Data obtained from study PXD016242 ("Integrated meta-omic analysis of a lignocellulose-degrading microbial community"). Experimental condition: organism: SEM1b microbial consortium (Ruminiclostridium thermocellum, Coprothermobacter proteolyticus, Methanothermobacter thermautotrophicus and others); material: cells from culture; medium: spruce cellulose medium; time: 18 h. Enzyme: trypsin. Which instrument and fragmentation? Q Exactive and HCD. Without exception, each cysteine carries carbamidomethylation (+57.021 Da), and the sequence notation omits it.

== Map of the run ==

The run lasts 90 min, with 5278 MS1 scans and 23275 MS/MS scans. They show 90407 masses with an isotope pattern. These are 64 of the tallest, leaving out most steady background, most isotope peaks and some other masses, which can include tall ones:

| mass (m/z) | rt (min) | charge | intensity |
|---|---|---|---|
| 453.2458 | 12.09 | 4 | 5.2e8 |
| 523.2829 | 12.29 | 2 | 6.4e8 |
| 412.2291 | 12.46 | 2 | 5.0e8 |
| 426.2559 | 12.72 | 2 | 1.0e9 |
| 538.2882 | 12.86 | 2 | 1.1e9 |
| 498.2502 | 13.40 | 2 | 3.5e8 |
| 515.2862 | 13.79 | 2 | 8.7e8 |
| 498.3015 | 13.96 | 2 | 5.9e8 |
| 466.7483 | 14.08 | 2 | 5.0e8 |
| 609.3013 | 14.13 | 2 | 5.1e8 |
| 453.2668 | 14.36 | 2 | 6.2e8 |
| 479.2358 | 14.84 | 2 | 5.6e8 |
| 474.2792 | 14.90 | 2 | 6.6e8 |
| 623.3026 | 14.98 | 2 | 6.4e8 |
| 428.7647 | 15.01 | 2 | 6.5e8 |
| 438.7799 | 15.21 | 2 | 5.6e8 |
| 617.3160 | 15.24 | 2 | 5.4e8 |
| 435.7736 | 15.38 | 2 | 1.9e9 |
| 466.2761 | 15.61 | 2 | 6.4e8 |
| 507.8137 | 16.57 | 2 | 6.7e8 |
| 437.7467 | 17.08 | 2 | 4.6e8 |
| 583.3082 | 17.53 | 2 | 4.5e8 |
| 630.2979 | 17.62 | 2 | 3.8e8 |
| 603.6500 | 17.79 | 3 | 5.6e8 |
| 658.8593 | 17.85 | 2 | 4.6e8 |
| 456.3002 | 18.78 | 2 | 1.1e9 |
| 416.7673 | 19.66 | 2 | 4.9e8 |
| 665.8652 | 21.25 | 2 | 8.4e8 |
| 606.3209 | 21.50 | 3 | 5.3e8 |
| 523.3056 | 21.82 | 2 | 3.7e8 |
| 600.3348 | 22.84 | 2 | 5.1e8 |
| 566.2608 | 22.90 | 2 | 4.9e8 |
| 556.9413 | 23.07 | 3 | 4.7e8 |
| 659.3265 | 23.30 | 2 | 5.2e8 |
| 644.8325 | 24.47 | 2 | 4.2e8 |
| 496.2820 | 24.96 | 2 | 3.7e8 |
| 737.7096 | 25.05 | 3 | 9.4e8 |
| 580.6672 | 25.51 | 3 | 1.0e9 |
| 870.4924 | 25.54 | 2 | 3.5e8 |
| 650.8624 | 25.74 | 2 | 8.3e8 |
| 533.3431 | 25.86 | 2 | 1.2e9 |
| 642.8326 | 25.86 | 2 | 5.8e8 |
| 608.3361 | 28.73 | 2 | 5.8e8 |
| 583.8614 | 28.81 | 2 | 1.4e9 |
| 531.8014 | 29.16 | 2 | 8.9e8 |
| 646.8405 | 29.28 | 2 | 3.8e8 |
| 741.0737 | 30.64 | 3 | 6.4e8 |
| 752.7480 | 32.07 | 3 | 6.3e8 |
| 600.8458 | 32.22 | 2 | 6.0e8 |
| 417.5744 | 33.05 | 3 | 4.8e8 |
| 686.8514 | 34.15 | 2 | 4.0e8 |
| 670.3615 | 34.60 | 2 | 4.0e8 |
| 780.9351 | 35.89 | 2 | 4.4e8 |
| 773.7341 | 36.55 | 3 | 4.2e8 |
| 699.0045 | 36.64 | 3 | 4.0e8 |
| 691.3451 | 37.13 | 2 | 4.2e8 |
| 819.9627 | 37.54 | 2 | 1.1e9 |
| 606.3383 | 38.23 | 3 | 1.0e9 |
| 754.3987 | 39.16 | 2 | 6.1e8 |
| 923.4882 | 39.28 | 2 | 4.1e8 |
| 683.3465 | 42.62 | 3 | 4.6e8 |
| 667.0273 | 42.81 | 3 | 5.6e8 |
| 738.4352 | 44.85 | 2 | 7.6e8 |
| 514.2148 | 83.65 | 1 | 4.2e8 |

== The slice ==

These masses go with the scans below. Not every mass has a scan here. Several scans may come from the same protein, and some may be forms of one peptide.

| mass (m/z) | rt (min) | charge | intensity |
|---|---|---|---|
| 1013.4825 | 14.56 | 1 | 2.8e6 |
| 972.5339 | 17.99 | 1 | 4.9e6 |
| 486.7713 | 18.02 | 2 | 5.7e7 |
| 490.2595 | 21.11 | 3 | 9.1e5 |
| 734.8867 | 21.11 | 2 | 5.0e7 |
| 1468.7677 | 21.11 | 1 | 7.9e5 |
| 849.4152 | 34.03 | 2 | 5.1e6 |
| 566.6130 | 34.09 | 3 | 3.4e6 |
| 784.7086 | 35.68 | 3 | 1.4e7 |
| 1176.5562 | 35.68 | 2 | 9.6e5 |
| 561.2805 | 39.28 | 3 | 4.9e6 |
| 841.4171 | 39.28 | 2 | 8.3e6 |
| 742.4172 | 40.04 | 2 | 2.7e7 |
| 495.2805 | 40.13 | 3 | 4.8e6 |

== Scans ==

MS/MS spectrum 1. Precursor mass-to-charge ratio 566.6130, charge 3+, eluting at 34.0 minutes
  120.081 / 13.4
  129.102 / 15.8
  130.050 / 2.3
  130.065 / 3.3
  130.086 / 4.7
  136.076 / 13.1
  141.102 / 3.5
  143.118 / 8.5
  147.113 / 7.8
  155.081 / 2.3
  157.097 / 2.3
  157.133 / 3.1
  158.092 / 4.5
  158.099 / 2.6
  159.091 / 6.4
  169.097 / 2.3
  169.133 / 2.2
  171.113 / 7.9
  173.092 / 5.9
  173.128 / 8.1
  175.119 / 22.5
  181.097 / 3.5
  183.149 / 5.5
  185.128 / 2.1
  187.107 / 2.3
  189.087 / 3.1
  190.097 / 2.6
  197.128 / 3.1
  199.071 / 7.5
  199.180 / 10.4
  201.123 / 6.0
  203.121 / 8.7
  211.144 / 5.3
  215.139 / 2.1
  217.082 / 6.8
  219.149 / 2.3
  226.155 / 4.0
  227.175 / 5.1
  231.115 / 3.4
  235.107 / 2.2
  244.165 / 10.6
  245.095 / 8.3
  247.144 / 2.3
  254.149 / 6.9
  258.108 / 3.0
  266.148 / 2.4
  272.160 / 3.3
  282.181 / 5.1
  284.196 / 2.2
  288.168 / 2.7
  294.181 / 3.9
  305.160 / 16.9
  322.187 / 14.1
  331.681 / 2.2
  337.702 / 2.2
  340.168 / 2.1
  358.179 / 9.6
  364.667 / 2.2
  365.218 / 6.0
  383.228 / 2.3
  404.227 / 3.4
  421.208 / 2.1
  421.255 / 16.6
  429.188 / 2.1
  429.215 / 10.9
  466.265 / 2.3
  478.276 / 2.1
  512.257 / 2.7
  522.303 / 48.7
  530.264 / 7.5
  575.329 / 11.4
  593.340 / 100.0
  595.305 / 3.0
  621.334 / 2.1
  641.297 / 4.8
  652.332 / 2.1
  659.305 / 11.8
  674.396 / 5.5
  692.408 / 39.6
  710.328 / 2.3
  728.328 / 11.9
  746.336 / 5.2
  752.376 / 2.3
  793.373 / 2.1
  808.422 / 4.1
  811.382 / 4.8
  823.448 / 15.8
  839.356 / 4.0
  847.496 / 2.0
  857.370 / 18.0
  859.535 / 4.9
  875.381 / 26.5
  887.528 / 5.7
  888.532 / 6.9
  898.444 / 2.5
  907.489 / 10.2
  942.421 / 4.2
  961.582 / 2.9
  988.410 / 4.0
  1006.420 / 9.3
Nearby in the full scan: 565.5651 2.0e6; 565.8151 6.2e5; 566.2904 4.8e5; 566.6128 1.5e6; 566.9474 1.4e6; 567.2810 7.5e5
Assignments: y1 +R 175.119 | y2 +F 322.187 | y3 +V 421.255 | y4 +T 522.303 | y5 +A 593.340 | y6 +V 692.408 | y7 +M 823.448 | b2 +M(+15.99)P 245.095 | b3 +L 358.179 | b4 +A 429.215 | b5 +T 530.264 | b6 +E 659.305 | b7 +S 746.336 | b8 +E 875.381 | b9 +M 1006.420 | y1-NH3 158.092 | y2-NH3 305.160 | y3-NH3 404.227 | y5-H2O 575.329 | y5-H2O++ 288.168 | y6-H2O 674.396 | y6-H2O++ 337.702 | b2-CH4SO 181.097 | b3-CH4SO 294.181 | b3-H2O 340.168 | b4-CH4SO 365.218 | b5-CH4SO 466.265 | b5-H2O 512.257 | b6-CH4SO 595.305 | b6-H2O 641.297 | b7-H2O 728.328 | b8-CH4SO 811.382 | b8-H2O 857.370 | b9-CH4SO 942.421 | b9-H2O 988.410 | int VA-CO 143.118 | int AT-H2O 155.081 | int LA-CO 157.133 | int VA 171.113 | int AT 173.092 | int TV-CO 173.128 | int PL-CO 183.149 | int LA 185.128 | int ES-CO 189.087 | int ES-H2O 199.071 | int TV 201.123 | int MV-CO 203.121 | int PL 211.144 | int ES 217.082 | int VF-CO 219.149 | int MV 231.115 | int VF 247.144 | int VAT-H2O 254.149 | int VAT 272.160 | int PLA 282.181 | int PLAT 383.228 | immonium F 120.081
Peptide call: M(+15.99)PLATESEMVATVFR
Reliability: 99%

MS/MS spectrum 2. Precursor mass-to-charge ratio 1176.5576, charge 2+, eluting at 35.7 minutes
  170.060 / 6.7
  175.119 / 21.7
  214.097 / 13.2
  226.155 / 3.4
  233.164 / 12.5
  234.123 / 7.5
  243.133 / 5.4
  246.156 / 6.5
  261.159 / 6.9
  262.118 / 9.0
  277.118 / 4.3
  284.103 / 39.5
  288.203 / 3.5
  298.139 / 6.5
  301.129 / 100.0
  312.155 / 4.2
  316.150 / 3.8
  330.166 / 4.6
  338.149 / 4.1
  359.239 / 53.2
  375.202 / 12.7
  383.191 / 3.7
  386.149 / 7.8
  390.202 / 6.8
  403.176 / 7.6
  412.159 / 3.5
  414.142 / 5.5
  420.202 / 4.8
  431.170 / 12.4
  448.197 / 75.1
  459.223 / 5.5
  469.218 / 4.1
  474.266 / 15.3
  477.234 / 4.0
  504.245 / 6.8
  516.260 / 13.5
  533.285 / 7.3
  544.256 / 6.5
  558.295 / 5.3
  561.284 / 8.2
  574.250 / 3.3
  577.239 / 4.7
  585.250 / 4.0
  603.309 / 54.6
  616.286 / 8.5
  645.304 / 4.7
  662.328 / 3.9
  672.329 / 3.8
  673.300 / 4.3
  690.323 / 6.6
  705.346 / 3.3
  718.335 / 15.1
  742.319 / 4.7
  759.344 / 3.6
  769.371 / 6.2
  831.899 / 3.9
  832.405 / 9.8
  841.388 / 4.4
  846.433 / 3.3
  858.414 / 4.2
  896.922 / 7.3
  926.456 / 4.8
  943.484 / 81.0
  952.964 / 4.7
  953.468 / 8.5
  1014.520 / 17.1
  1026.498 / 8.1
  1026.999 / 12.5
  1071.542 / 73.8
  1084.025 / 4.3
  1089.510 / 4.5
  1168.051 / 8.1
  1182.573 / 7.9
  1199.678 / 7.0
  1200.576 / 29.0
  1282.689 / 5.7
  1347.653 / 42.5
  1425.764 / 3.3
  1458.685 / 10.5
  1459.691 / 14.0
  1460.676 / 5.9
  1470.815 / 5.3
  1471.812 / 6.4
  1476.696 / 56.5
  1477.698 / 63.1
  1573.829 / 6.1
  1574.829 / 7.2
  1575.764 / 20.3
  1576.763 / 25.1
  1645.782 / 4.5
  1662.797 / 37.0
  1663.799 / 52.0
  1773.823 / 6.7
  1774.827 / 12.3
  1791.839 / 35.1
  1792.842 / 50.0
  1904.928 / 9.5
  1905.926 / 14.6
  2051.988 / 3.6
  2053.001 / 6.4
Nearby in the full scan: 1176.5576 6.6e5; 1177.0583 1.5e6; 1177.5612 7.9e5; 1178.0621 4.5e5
Assignments: y1 +R 175.119 | y2 +A 246.156 | y3 +L 359.239 | y4 +D 474.266 | y5 +E 603.309 | y6 +D 718.335 | y7 +K 846.433 | y8 +P 943.484 | y9 +A 1014.520 | y10 +G 1071.542 | y11 +E 1200.576 | y12 +F 1347.653 | y13 +E 1476.696 | y14 +V 1575.764 | y15 +S 1662.797 | y15++ 831.899 | y16 +E 1791.839 | y17 +I 1904.928 | y17++ 952.964 | y18 +F 2051.988 | y18++ 1026.498 | b2 +WN 301.129 | b3 +F 448.197 | b4 +I 561.284 | b5 +E 690.323 | b19++ 1089.510 | y8-NH3 926.456 | y11-H2O 1182.573 | y13-H2O 1458.685 | y15-NH3 1645.782 | y16-H2O 1773.823 | b2-NH3 284.103 | b3-NH3 431.170 | b4-NH3 544.256 | b5-NH3 673.300 | b6-H2O 759.344 | b7-H2O 858.414 | a3 420.202 | a4 533.285 | a5 662.328 | prec-NH3++ 1168.051 | int PK 226.155 | int FI-CO 233.164 | int NF-CO 234.123 | int IE 243.133 | int FI 261.159 | int NF 262.118 | int EF 277.118 | int ESV-H2O 298.139 | int IES-H2O 312.155 | int ESV 316.150 | int IES 330.166 | int NFI 375.202 | int FIE 390.202 | int FIES 477.234 | int NFIE 504.245 | int PKDED 585.250 | y17++ M+1 953.468 | y18++ M+1 1026.999 | y13-H2O M+1 1459.691 | y13 M+1 1477.698 | y14 M+1 1576.763 | y15 M+1 1663.799 | y16-H2O M+1 1774.827 | y16 M+1 1792.842 | y17 M+1 1905.926 | y18 M+1 2053.001
Peptide call: WNFIESVEFEGAPKDEDLAR
Reliability: 99%

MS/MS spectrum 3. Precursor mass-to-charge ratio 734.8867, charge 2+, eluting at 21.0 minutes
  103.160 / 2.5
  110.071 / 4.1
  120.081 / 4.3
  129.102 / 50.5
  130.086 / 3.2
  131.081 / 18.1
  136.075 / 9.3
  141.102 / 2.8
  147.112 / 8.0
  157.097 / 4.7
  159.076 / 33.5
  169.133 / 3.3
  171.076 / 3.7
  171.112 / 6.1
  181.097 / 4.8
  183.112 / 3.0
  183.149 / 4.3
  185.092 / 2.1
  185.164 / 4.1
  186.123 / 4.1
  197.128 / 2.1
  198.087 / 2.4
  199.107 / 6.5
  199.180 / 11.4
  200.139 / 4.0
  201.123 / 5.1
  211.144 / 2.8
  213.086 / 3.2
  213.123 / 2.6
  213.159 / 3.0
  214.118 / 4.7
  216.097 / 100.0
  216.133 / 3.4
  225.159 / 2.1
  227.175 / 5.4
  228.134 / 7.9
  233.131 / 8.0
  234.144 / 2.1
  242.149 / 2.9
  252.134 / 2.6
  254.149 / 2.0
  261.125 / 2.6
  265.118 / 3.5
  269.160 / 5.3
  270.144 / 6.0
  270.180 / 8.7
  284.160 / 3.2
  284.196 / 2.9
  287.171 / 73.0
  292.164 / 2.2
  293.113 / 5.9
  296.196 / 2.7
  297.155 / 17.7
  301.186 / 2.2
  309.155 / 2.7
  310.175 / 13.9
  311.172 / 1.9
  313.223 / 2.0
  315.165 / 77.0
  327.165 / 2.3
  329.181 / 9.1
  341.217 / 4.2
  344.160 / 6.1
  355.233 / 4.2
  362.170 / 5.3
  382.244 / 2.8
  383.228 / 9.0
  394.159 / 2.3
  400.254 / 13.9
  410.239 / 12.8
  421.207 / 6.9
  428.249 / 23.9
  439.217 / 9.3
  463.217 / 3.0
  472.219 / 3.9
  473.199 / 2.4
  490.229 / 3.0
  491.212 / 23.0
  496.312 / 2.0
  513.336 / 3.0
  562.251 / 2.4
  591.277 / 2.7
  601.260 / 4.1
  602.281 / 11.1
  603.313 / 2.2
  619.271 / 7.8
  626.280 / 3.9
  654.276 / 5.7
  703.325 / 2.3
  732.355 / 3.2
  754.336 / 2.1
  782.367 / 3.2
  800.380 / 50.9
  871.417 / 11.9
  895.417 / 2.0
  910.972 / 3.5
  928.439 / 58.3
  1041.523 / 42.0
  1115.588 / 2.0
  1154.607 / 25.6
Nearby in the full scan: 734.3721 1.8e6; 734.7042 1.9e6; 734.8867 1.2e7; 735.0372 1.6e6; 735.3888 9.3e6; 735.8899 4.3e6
Assignments: y1 +K 147.112 | y2 +Y 310.175 | y3 +E 439.217 | y4 +Y 602.281 | y5 +T 703.325 | y6 +P 800.380 | y7 +A 871.417 | y8 +G 928.439 | y9 +I 1041.523 | y10 +I 1154.607 | b2 +SA 159.076 | b3 +G 216.097 | b4 +V 315.165 | b5 +I 428.249 | y1-H2O 129.102 | y1-NH3 130.086 | y2-H2O 292.164 | y3-H2O 421.207 | y6-H2O 782.367 | b3-H2O 198.087 | b4-H2O 297.155 | b5-H2O 410.239 | a2 131.081 | a4 287.171 | a5 400.254 | int GV 157.097 | int IG 171.112 | int PT-H2O 181.097 | int VI-CO 185.164 | int PT 199.107 | int II-CO 199.180 | int VI 213.159 | int II 227.175 | int AGV 228.134 | int IGA 242.149 | int APT-H2O 252.134 | int TY 265.118 | int APT 270.144 | int GVI 270.180 | int IIG 284.196 | int YE 293.113 | int GAPT 327.165 | int AGVI 341.217 | int PTY-H2O 344.160 | int IIGA 355.233 | int PTY 362.170 | int TYE 394.159 | int PTYE 491.212 | int PTYEY 654.276 | immonium Y 136.075
Peptide call: SAGVIIGAPTYEYK
Reliability: 99%

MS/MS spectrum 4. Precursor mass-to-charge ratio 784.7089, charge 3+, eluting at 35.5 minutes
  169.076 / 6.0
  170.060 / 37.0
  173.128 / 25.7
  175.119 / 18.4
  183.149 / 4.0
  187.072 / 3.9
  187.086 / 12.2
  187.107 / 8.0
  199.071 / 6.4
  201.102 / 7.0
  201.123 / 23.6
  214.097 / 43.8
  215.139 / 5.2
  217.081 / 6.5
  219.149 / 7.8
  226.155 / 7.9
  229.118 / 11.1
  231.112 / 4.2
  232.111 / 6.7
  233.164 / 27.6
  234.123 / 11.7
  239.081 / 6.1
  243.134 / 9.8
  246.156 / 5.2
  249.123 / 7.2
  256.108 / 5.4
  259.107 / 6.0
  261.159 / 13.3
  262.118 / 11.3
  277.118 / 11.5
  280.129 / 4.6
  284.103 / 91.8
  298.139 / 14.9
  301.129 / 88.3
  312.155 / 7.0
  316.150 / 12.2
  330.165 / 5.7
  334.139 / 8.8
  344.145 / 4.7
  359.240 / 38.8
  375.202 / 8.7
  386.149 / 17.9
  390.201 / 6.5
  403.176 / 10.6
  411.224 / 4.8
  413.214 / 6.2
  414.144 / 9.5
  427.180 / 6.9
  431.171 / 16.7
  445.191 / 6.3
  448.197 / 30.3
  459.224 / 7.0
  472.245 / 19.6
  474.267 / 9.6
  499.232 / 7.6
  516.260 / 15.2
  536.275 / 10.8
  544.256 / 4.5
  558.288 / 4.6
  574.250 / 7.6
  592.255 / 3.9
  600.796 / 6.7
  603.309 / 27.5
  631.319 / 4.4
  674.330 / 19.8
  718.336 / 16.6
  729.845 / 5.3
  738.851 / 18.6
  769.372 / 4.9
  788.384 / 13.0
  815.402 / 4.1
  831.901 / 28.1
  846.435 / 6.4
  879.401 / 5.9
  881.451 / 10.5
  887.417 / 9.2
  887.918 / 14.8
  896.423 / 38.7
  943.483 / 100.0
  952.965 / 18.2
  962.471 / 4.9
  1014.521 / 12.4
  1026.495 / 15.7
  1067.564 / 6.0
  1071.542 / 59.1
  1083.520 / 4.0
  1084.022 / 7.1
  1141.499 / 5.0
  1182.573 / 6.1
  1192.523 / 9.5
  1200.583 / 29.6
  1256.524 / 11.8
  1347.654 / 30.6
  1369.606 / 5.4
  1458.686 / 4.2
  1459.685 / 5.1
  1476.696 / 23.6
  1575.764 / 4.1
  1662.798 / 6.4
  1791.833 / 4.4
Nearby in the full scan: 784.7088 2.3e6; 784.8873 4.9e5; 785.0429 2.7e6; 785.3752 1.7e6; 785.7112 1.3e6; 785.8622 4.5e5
Same neutral mass as scan 2, at another charge and at about the same time. The peaks in common include scan 2's y12, y13, y14, y15, y15++, y16, y17++ and y18++.
Assignments: y1 +R 175.119 | y2 +A 246.156 | y3 +L 359.240 | y4 +D 474.267 | y5 +E 603.309 | y6 +D 718.336 | y7 +K 846.435 | y8 +P 943.483 | y8++ 472.245 | y9 +A 1014.521 | y10 +G 1071.542 | y10++ 536.275 | y11 +E 1200.583 | y11++ 600.796 | y12 +F 1347.654 | y12++ 674.330 | y13 +E 1476.696 | y13++ 738.851 | y14 +V 1575.764 | y14++ 788.384 | y15 +S 1662.798 | y15++ 831.901 | y16 +E 1791.833 | y16++ 896.423 | y17++ +I 952.965 | y18++ +F 1026.495 | y19++ +N 1083.520 | b2 +WN 301.129 | b3 +F 448.197 | y11-H2O 1182.573 | y13-H2O 1458.686 | y13-H2O++ 729.845 | y16-H2O++ 887.417 | b2-NH3 284.103 | b3-NH3 431.171 | b4-NH3 544.256 | int EG 187.072 | int SV 187.107 | int ES-H2O 199.071 | int IE-CO 215.139 | int ES 217.081 | int PK 226.155 | int VE 229.118 | int FI-CO 233.164 | int NF-CO 234.123 | int IE 243.134 | int EF-CO 249.123 | int EF-H2O 259.107 | int FI 261.159 | int NF 262.118 | int EF 277.118 | int ESV-H2O 298.139 | int IES-H2O 312.155 | int ESV 316.150 | int IES 330.165 | int FEG 334.139 | int NFI 375.202 | int FIE 390.201 | int ESVE 445.191 | y16-H2O++ M+1 887.918 | y19++ M+1 1084.022 | y13-H2O M+1 1459.685
Peptide call: WNFIESVEFEGAPKDEDLAR
Reliability: 99%
Another precursor seems to contribute: SLIDDFTM(+15.99)FAHEK, charge 2, m/z 785.37; its peaks: b2 201.123 | y3 413.214 | y5 631.319 | y7 879.401 | y9 1141.499 | y10 1256.524 | y11 1369.606

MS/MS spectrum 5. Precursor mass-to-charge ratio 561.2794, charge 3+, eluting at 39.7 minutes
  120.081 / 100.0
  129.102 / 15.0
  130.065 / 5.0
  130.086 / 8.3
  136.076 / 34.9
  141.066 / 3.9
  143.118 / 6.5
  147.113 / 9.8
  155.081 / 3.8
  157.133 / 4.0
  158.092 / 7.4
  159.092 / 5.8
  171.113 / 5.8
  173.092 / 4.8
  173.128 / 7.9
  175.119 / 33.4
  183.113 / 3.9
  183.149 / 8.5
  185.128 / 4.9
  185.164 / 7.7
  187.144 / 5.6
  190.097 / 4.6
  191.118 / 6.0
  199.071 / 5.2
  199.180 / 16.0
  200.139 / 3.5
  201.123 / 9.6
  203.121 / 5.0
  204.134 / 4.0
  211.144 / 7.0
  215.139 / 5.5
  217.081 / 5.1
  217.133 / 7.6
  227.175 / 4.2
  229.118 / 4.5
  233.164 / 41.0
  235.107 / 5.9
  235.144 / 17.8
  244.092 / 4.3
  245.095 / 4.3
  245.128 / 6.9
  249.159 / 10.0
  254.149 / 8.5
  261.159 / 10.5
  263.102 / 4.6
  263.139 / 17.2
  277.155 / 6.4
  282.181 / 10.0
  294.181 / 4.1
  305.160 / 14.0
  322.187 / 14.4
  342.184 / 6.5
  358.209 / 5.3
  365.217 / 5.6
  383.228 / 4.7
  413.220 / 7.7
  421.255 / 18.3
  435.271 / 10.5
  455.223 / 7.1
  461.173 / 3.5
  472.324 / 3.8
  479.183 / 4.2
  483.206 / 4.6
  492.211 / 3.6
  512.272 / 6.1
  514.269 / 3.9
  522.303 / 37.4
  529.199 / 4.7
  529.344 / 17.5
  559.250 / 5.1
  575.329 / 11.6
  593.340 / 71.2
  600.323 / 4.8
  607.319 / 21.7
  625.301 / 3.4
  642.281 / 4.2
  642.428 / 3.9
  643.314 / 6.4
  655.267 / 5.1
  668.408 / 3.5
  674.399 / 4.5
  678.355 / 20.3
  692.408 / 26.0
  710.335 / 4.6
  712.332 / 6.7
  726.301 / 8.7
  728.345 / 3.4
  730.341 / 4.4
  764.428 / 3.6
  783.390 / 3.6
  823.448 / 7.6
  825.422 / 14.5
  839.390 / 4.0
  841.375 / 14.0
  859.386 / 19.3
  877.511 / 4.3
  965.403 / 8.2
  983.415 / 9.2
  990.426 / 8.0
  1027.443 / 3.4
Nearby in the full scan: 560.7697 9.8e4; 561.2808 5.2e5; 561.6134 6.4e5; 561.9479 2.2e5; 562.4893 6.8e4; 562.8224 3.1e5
Against scan 1, the neutral mass is about 16.00 Da lighter. The peaks in common include scan 1's y1, y2, y3, y4, y5, y6 and y7. Moved by the same mass: that scan's b3 to 342.184, b4 to 413.220, b5 to 514.269, b6 to 643.314, b7 to 730.341.
Assignments: y1 +R 175.119 | y2 +F 322.187 | y3 +V 421.255 | y4 +T 522.303 | y5 +A 593.340 | y6 +V 692.408 | y7 +M 823.448 | b3 +MPL 342.184 | b4 +A 413.220 | b5 +T 514.269 | b6 +E 643.314 | b7 +S 730.341 | b8 +E 859.386 | b9 +M 990.426 | y1-NH3 158.092 | y2-NH3 305.160 | y5-H2O 575.329 | y6-H2O 674.399 | b6-H2O 625.301 | b7-H2O 712.332 | b8-H2O 841.375 | int VA-CO 143.118 | int AT-H2O 155.081 | int LA-CO 157.133 | int VA 171.113 | int AT 173.092 | int TV-CO 173.128 | int TV-H2O 183.113 | int PL-CO 183.149 | int LA 185.128 | int ES-H2O 199.071 | int TV 201.123 | int PL 211.144 | int ES 217.081 | int PLA 282.181 | int PLAT 383.228 | int PLATE 512.272 | immonium F 120.081
Peptide call: MPLATESEMVATVFR
Reliability: 99%

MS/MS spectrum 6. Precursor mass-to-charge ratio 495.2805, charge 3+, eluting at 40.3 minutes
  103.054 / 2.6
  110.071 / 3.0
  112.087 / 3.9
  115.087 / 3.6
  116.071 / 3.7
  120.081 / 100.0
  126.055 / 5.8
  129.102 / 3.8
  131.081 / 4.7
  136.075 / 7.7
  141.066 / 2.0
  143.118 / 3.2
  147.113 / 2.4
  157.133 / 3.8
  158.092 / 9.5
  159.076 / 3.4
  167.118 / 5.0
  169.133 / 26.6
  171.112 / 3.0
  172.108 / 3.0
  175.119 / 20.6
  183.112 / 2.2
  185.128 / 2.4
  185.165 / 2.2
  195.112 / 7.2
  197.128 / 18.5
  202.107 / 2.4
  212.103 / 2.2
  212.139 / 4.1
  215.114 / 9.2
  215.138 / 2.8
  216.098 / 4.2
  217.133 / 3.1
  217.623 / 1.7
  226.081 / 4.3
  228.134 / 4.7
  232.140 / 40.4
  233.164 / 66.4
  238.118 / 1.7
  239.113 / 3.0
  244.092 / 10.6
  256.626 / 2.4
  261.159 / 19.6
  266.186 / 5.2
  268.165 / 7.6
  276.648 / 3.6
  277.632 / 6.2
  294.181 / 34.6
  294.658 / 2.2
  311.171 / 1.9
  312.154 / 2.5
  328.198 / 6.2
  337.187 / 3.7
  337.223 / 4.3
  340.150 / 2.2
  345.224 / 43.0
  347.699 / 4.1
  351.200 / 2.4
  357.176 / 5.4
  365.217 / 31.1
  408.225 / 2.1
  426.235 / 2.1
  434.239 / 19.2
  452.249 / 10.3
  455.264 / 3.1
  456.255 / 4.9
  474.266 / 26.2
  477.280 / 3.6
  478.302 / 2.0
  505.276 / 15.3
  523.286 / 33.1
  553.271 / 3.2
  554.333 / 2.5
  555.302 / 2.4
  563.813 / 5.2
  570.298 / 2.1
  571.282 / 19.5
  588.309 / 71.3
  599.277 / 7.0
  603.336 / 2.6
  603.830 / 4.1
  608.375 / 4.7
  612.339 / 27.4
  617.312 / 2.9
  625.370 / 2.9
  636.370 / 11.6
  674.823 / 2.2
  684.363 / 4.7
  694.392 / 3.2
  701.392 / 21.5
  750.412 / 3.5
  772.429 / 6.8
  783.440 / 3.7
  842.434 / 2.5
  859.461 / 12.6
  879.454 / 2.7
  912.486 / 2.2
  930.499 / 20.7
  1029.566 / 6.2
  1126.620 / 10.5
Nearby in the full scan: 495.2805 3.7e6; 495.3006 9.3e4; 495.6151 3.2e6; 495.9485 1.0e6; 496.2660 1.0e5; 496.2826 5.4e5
Assignments: y1 +R 175.119 | y2 +G 232.140 | y3 +L 345.224 | y4 +E 474.266 | y5 +N 588.309 | y5++ 294.658 | y6 +L 701.392 | y6++ 351.200 | y7 +A 772.429 | y8 +S 859.461 | y9 +A 930.499 | y10 +V 1029.566 | y11 +P 1126.620 | y11++ 563.813 | y12++ +P 612.339 | b2 +LF 261.159 | b4 +PP 455.264 | b5 +V 554.333 | b6 +A 625.370 | b8 +SA 783.440 | y1-NH3 158.092 | y2-NH3 215.114 | y3-NH3 328.198 | y4-H2O 456.255 | y5-H2O 570.298 | y5-NH3 571.282 | y6-NH3 684.363 | y8-NH3 842.434 | y9-H2O 912.486 | y11-NH3++ 555.302 | y12-H2O++ 603.336 | y12-NH3++ 603.830 | b7-H2O 694.392 | a2 233.164 | int AS-CO 131.081 | int AS-H2O 141.066 | int VA-CO 143.118 | int AL-CO 157.133 | int AS 159.076 | int PP-CO 167.118 | int PV-CO 169.133 | int VA 171.112 | int AL 185.128 | int PP 195.112 | int PV 197.128 | int NE-CO 216.098 | int NE-H2O 226.081 | int LN 228.134 | int NE 244.092 | int PVA 268.165 | int PPV 294.181 | int LNE 357.176 | int PPVA 365.217 | int PVASA 426.235 | int PPVAS 452.249 | int PPVASA 523.286 | immonium R-NH3 112.087 | immonium F 120.081
Peptide call: LFPPVASALNELGR
Reliability: 99%

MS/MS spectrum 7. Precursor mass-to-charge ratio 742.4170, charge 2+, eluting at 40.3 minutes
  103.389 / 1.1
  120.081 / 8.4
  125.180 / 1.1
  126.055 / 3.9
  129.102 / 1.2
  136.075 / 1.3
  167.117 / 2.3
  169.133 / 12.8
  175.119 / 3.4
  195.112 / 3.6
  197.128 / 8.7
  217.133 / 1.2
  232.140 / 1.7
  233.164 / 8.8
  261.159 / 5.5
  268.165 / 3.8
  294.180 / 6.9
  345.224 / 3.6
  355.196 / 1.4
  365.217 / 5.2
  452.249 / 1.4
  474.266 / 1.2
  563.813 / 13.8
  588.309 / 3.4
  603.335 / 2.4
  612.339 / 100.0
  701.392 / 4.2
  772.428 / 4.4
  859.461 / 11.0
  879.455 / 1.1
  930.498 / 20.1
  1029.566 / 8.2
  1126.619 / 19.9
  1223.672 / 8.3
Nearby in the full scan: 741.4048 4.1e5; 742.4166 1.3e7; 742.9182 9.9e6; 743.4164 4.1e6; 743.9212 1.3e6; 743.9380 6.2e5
Same neutral mass as scan 6, at another charge and at about the same time. The peaks in common include scan 6's y6, y7, y8, y9, y10, y11, y11++ and y12++.
Assignments: y1 +R 175.119 | y2 +G 232.140 | y3 +L 345.224 | y4 +E 474.266 | y5 +N 588.309 | y6 +L 701.392 | y7 +A 772.428 | y8 +S 859.461 | y9 +A 930.498 | y10 +V 1029.566 | y11 +P 1126.619 | y11++ 563.813 | y12 +P 1223.672 | y12++ 612.339 | b2 +LF 261.159 | y12-H2O++ 603.335 | a2 233.164 | int PP-CO 167.117 | int PV-CO 169.133 | int PP 195.112 | int PV 197.128 | int PVA 268.165 | int PPV 294.180 | int PVAS 355.196 | int PPVA 365.217 | int PPVAS 452.249 | immonium F 120.081
Peptide call: LFPPVASALNELGR
Reliability: 99%

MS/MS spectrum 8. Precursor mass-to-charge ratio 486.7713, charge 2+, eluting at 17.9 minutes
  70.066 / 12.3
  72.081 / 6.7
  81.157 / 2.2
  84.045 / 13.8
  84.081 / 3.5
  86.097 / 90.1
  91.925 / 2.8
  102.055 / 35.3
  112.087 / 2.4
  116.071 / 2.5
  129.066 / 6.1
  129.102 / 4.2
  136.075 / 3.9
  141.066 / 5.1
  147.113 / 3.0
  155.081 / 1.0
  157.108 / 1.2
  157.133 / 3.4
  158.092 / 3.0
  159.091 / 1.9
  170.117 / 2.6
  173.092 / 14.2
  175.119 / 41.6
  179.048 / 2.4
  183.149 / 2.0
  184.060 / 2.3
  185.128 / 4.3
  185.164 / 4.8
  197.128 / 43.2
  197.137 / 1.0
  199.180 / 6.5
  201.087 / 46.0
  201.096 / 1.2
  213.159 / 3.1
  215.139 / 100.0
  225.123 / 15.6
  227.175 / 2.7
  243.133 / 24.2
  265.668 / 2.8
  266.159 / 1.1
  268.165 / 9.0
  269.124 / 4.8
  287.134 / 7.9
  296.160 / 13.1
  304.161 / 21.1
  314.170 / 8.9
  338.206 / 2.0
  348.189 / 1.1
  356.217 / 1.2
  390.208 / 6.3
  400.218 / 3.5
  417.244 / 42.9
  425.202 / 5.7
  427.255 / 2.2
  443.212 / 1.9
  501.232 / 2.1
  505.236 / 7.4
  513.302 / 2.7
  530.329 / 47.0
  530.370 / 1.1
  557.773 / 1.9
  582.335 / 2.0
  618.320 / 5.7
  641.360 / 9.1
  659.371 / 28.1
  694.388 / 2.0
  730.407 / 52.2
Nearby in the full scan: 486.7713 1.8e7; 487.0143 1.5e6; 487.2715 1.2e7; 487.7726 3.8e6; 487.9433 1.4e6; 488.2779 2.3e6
Assignments: y1 +R 175.119 | y2 +E 304.161 | y3 +I 417.244 | y4 +I 530.329 | y4++ 265.668 | y5 +E 659.371 | y6 +A 730.407 | b2 +EL 243.133 | b3 +A 314.170 | b4 +E 443.212 | y1-H2O 157.108 | y1-NH3 158.092 | y2-NH3 287.134 | y3-NH3 400.218 | y4-NH3 513.302 | y5-H2O 641.360 | b2-H2O 225.123 | b3-H2O 296.160 | b4-H2O 425.202 | a1 102.055 | a2 215.139 | int LA-CO 157.133 | int AE-CO 173.092 | int LA 185.128 | int II-CO 199.180 | int AE 201.087 | int II 227.175 | int LAEI 427.255 | immonium E-H2O 84.045 | immonium L/I 86.097 | immonium R-NH3 112.087
Peptide call: ELAEIIER
Reliability: 99%
Another precursor seems to contribute: ELLLDAGSR, charge 2, m/z 487.27; its peaks: b3 356.217 | y4 390.208 | y5 505.236 | y6 618.320

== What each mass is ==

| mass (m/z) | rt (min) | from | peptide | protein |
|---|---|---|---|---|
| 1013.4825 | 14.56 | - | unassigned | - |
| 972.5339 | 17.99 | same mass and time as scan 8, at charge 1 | ELAEIIER | Beta-lactamase domain protein (A3DFI5) |
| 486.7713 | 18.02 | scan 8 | ELAEIIER | Beta-lactamase domain protein (A3DFI5) |
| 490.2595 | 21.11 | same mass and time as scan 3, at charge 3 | SAGVIIGAPTYEYK | Beta-lactamase domain protein (A3DFI5) |
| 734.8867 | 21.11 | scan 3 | SAGVIIGAPTYEYK | Beta-lactamase domain protein (A3DFI5) |
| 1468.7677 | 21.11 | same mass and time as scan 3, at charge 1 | SAGVIIGAPTYEYK | Beta-lactamase domain protein (A3DFI5) |
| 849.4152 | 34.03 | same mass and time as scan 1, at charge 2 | M(+15.99)PLATESEMVATVFR | Beta-lactamase domain protein (A3DFI5) |
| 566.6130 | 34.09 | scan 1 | M(+15.99)PLATESEMVATVFR | Beta-lactamase domain protein (A3DFI5) |
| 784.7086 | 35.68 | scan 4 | WNFIESVEFEGAPKDEDLAR | Beta-lactamase domain protein (A3DFI5) |
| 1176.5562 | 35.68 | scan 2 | WNFIESVEFEGAPKDEDLAR | Beta-lactamase domain protein (A3DFI5) |
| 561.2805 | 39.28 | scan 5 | MPLATESEMVATVFR | Beta-lactamase domain protein (A3DFI5) |
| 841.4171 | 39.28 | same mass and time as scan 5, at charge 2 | MPLATESEMVATVFR | Beta-lactamase domain protein (A3DFI5) |
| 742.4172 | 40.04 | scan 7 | LFPPVASALNELGR | Beta-lactamase domain protein (A3DFI5) |
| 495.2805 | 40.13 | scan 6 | LFPPVASALNELGR | Beta-lactamase domain protein (A3DFI5) |

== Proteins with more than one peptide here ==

- Scans 1, 2, 3, 4, 5, 6, 7 and 8: 5 peptides of Beta-lactamase domain protein (Cthe_1485, A3DFI5, Acetivibrio thermocellus). These scans cover residues 303-345, 368-375 and 380-399 of its 417 residues.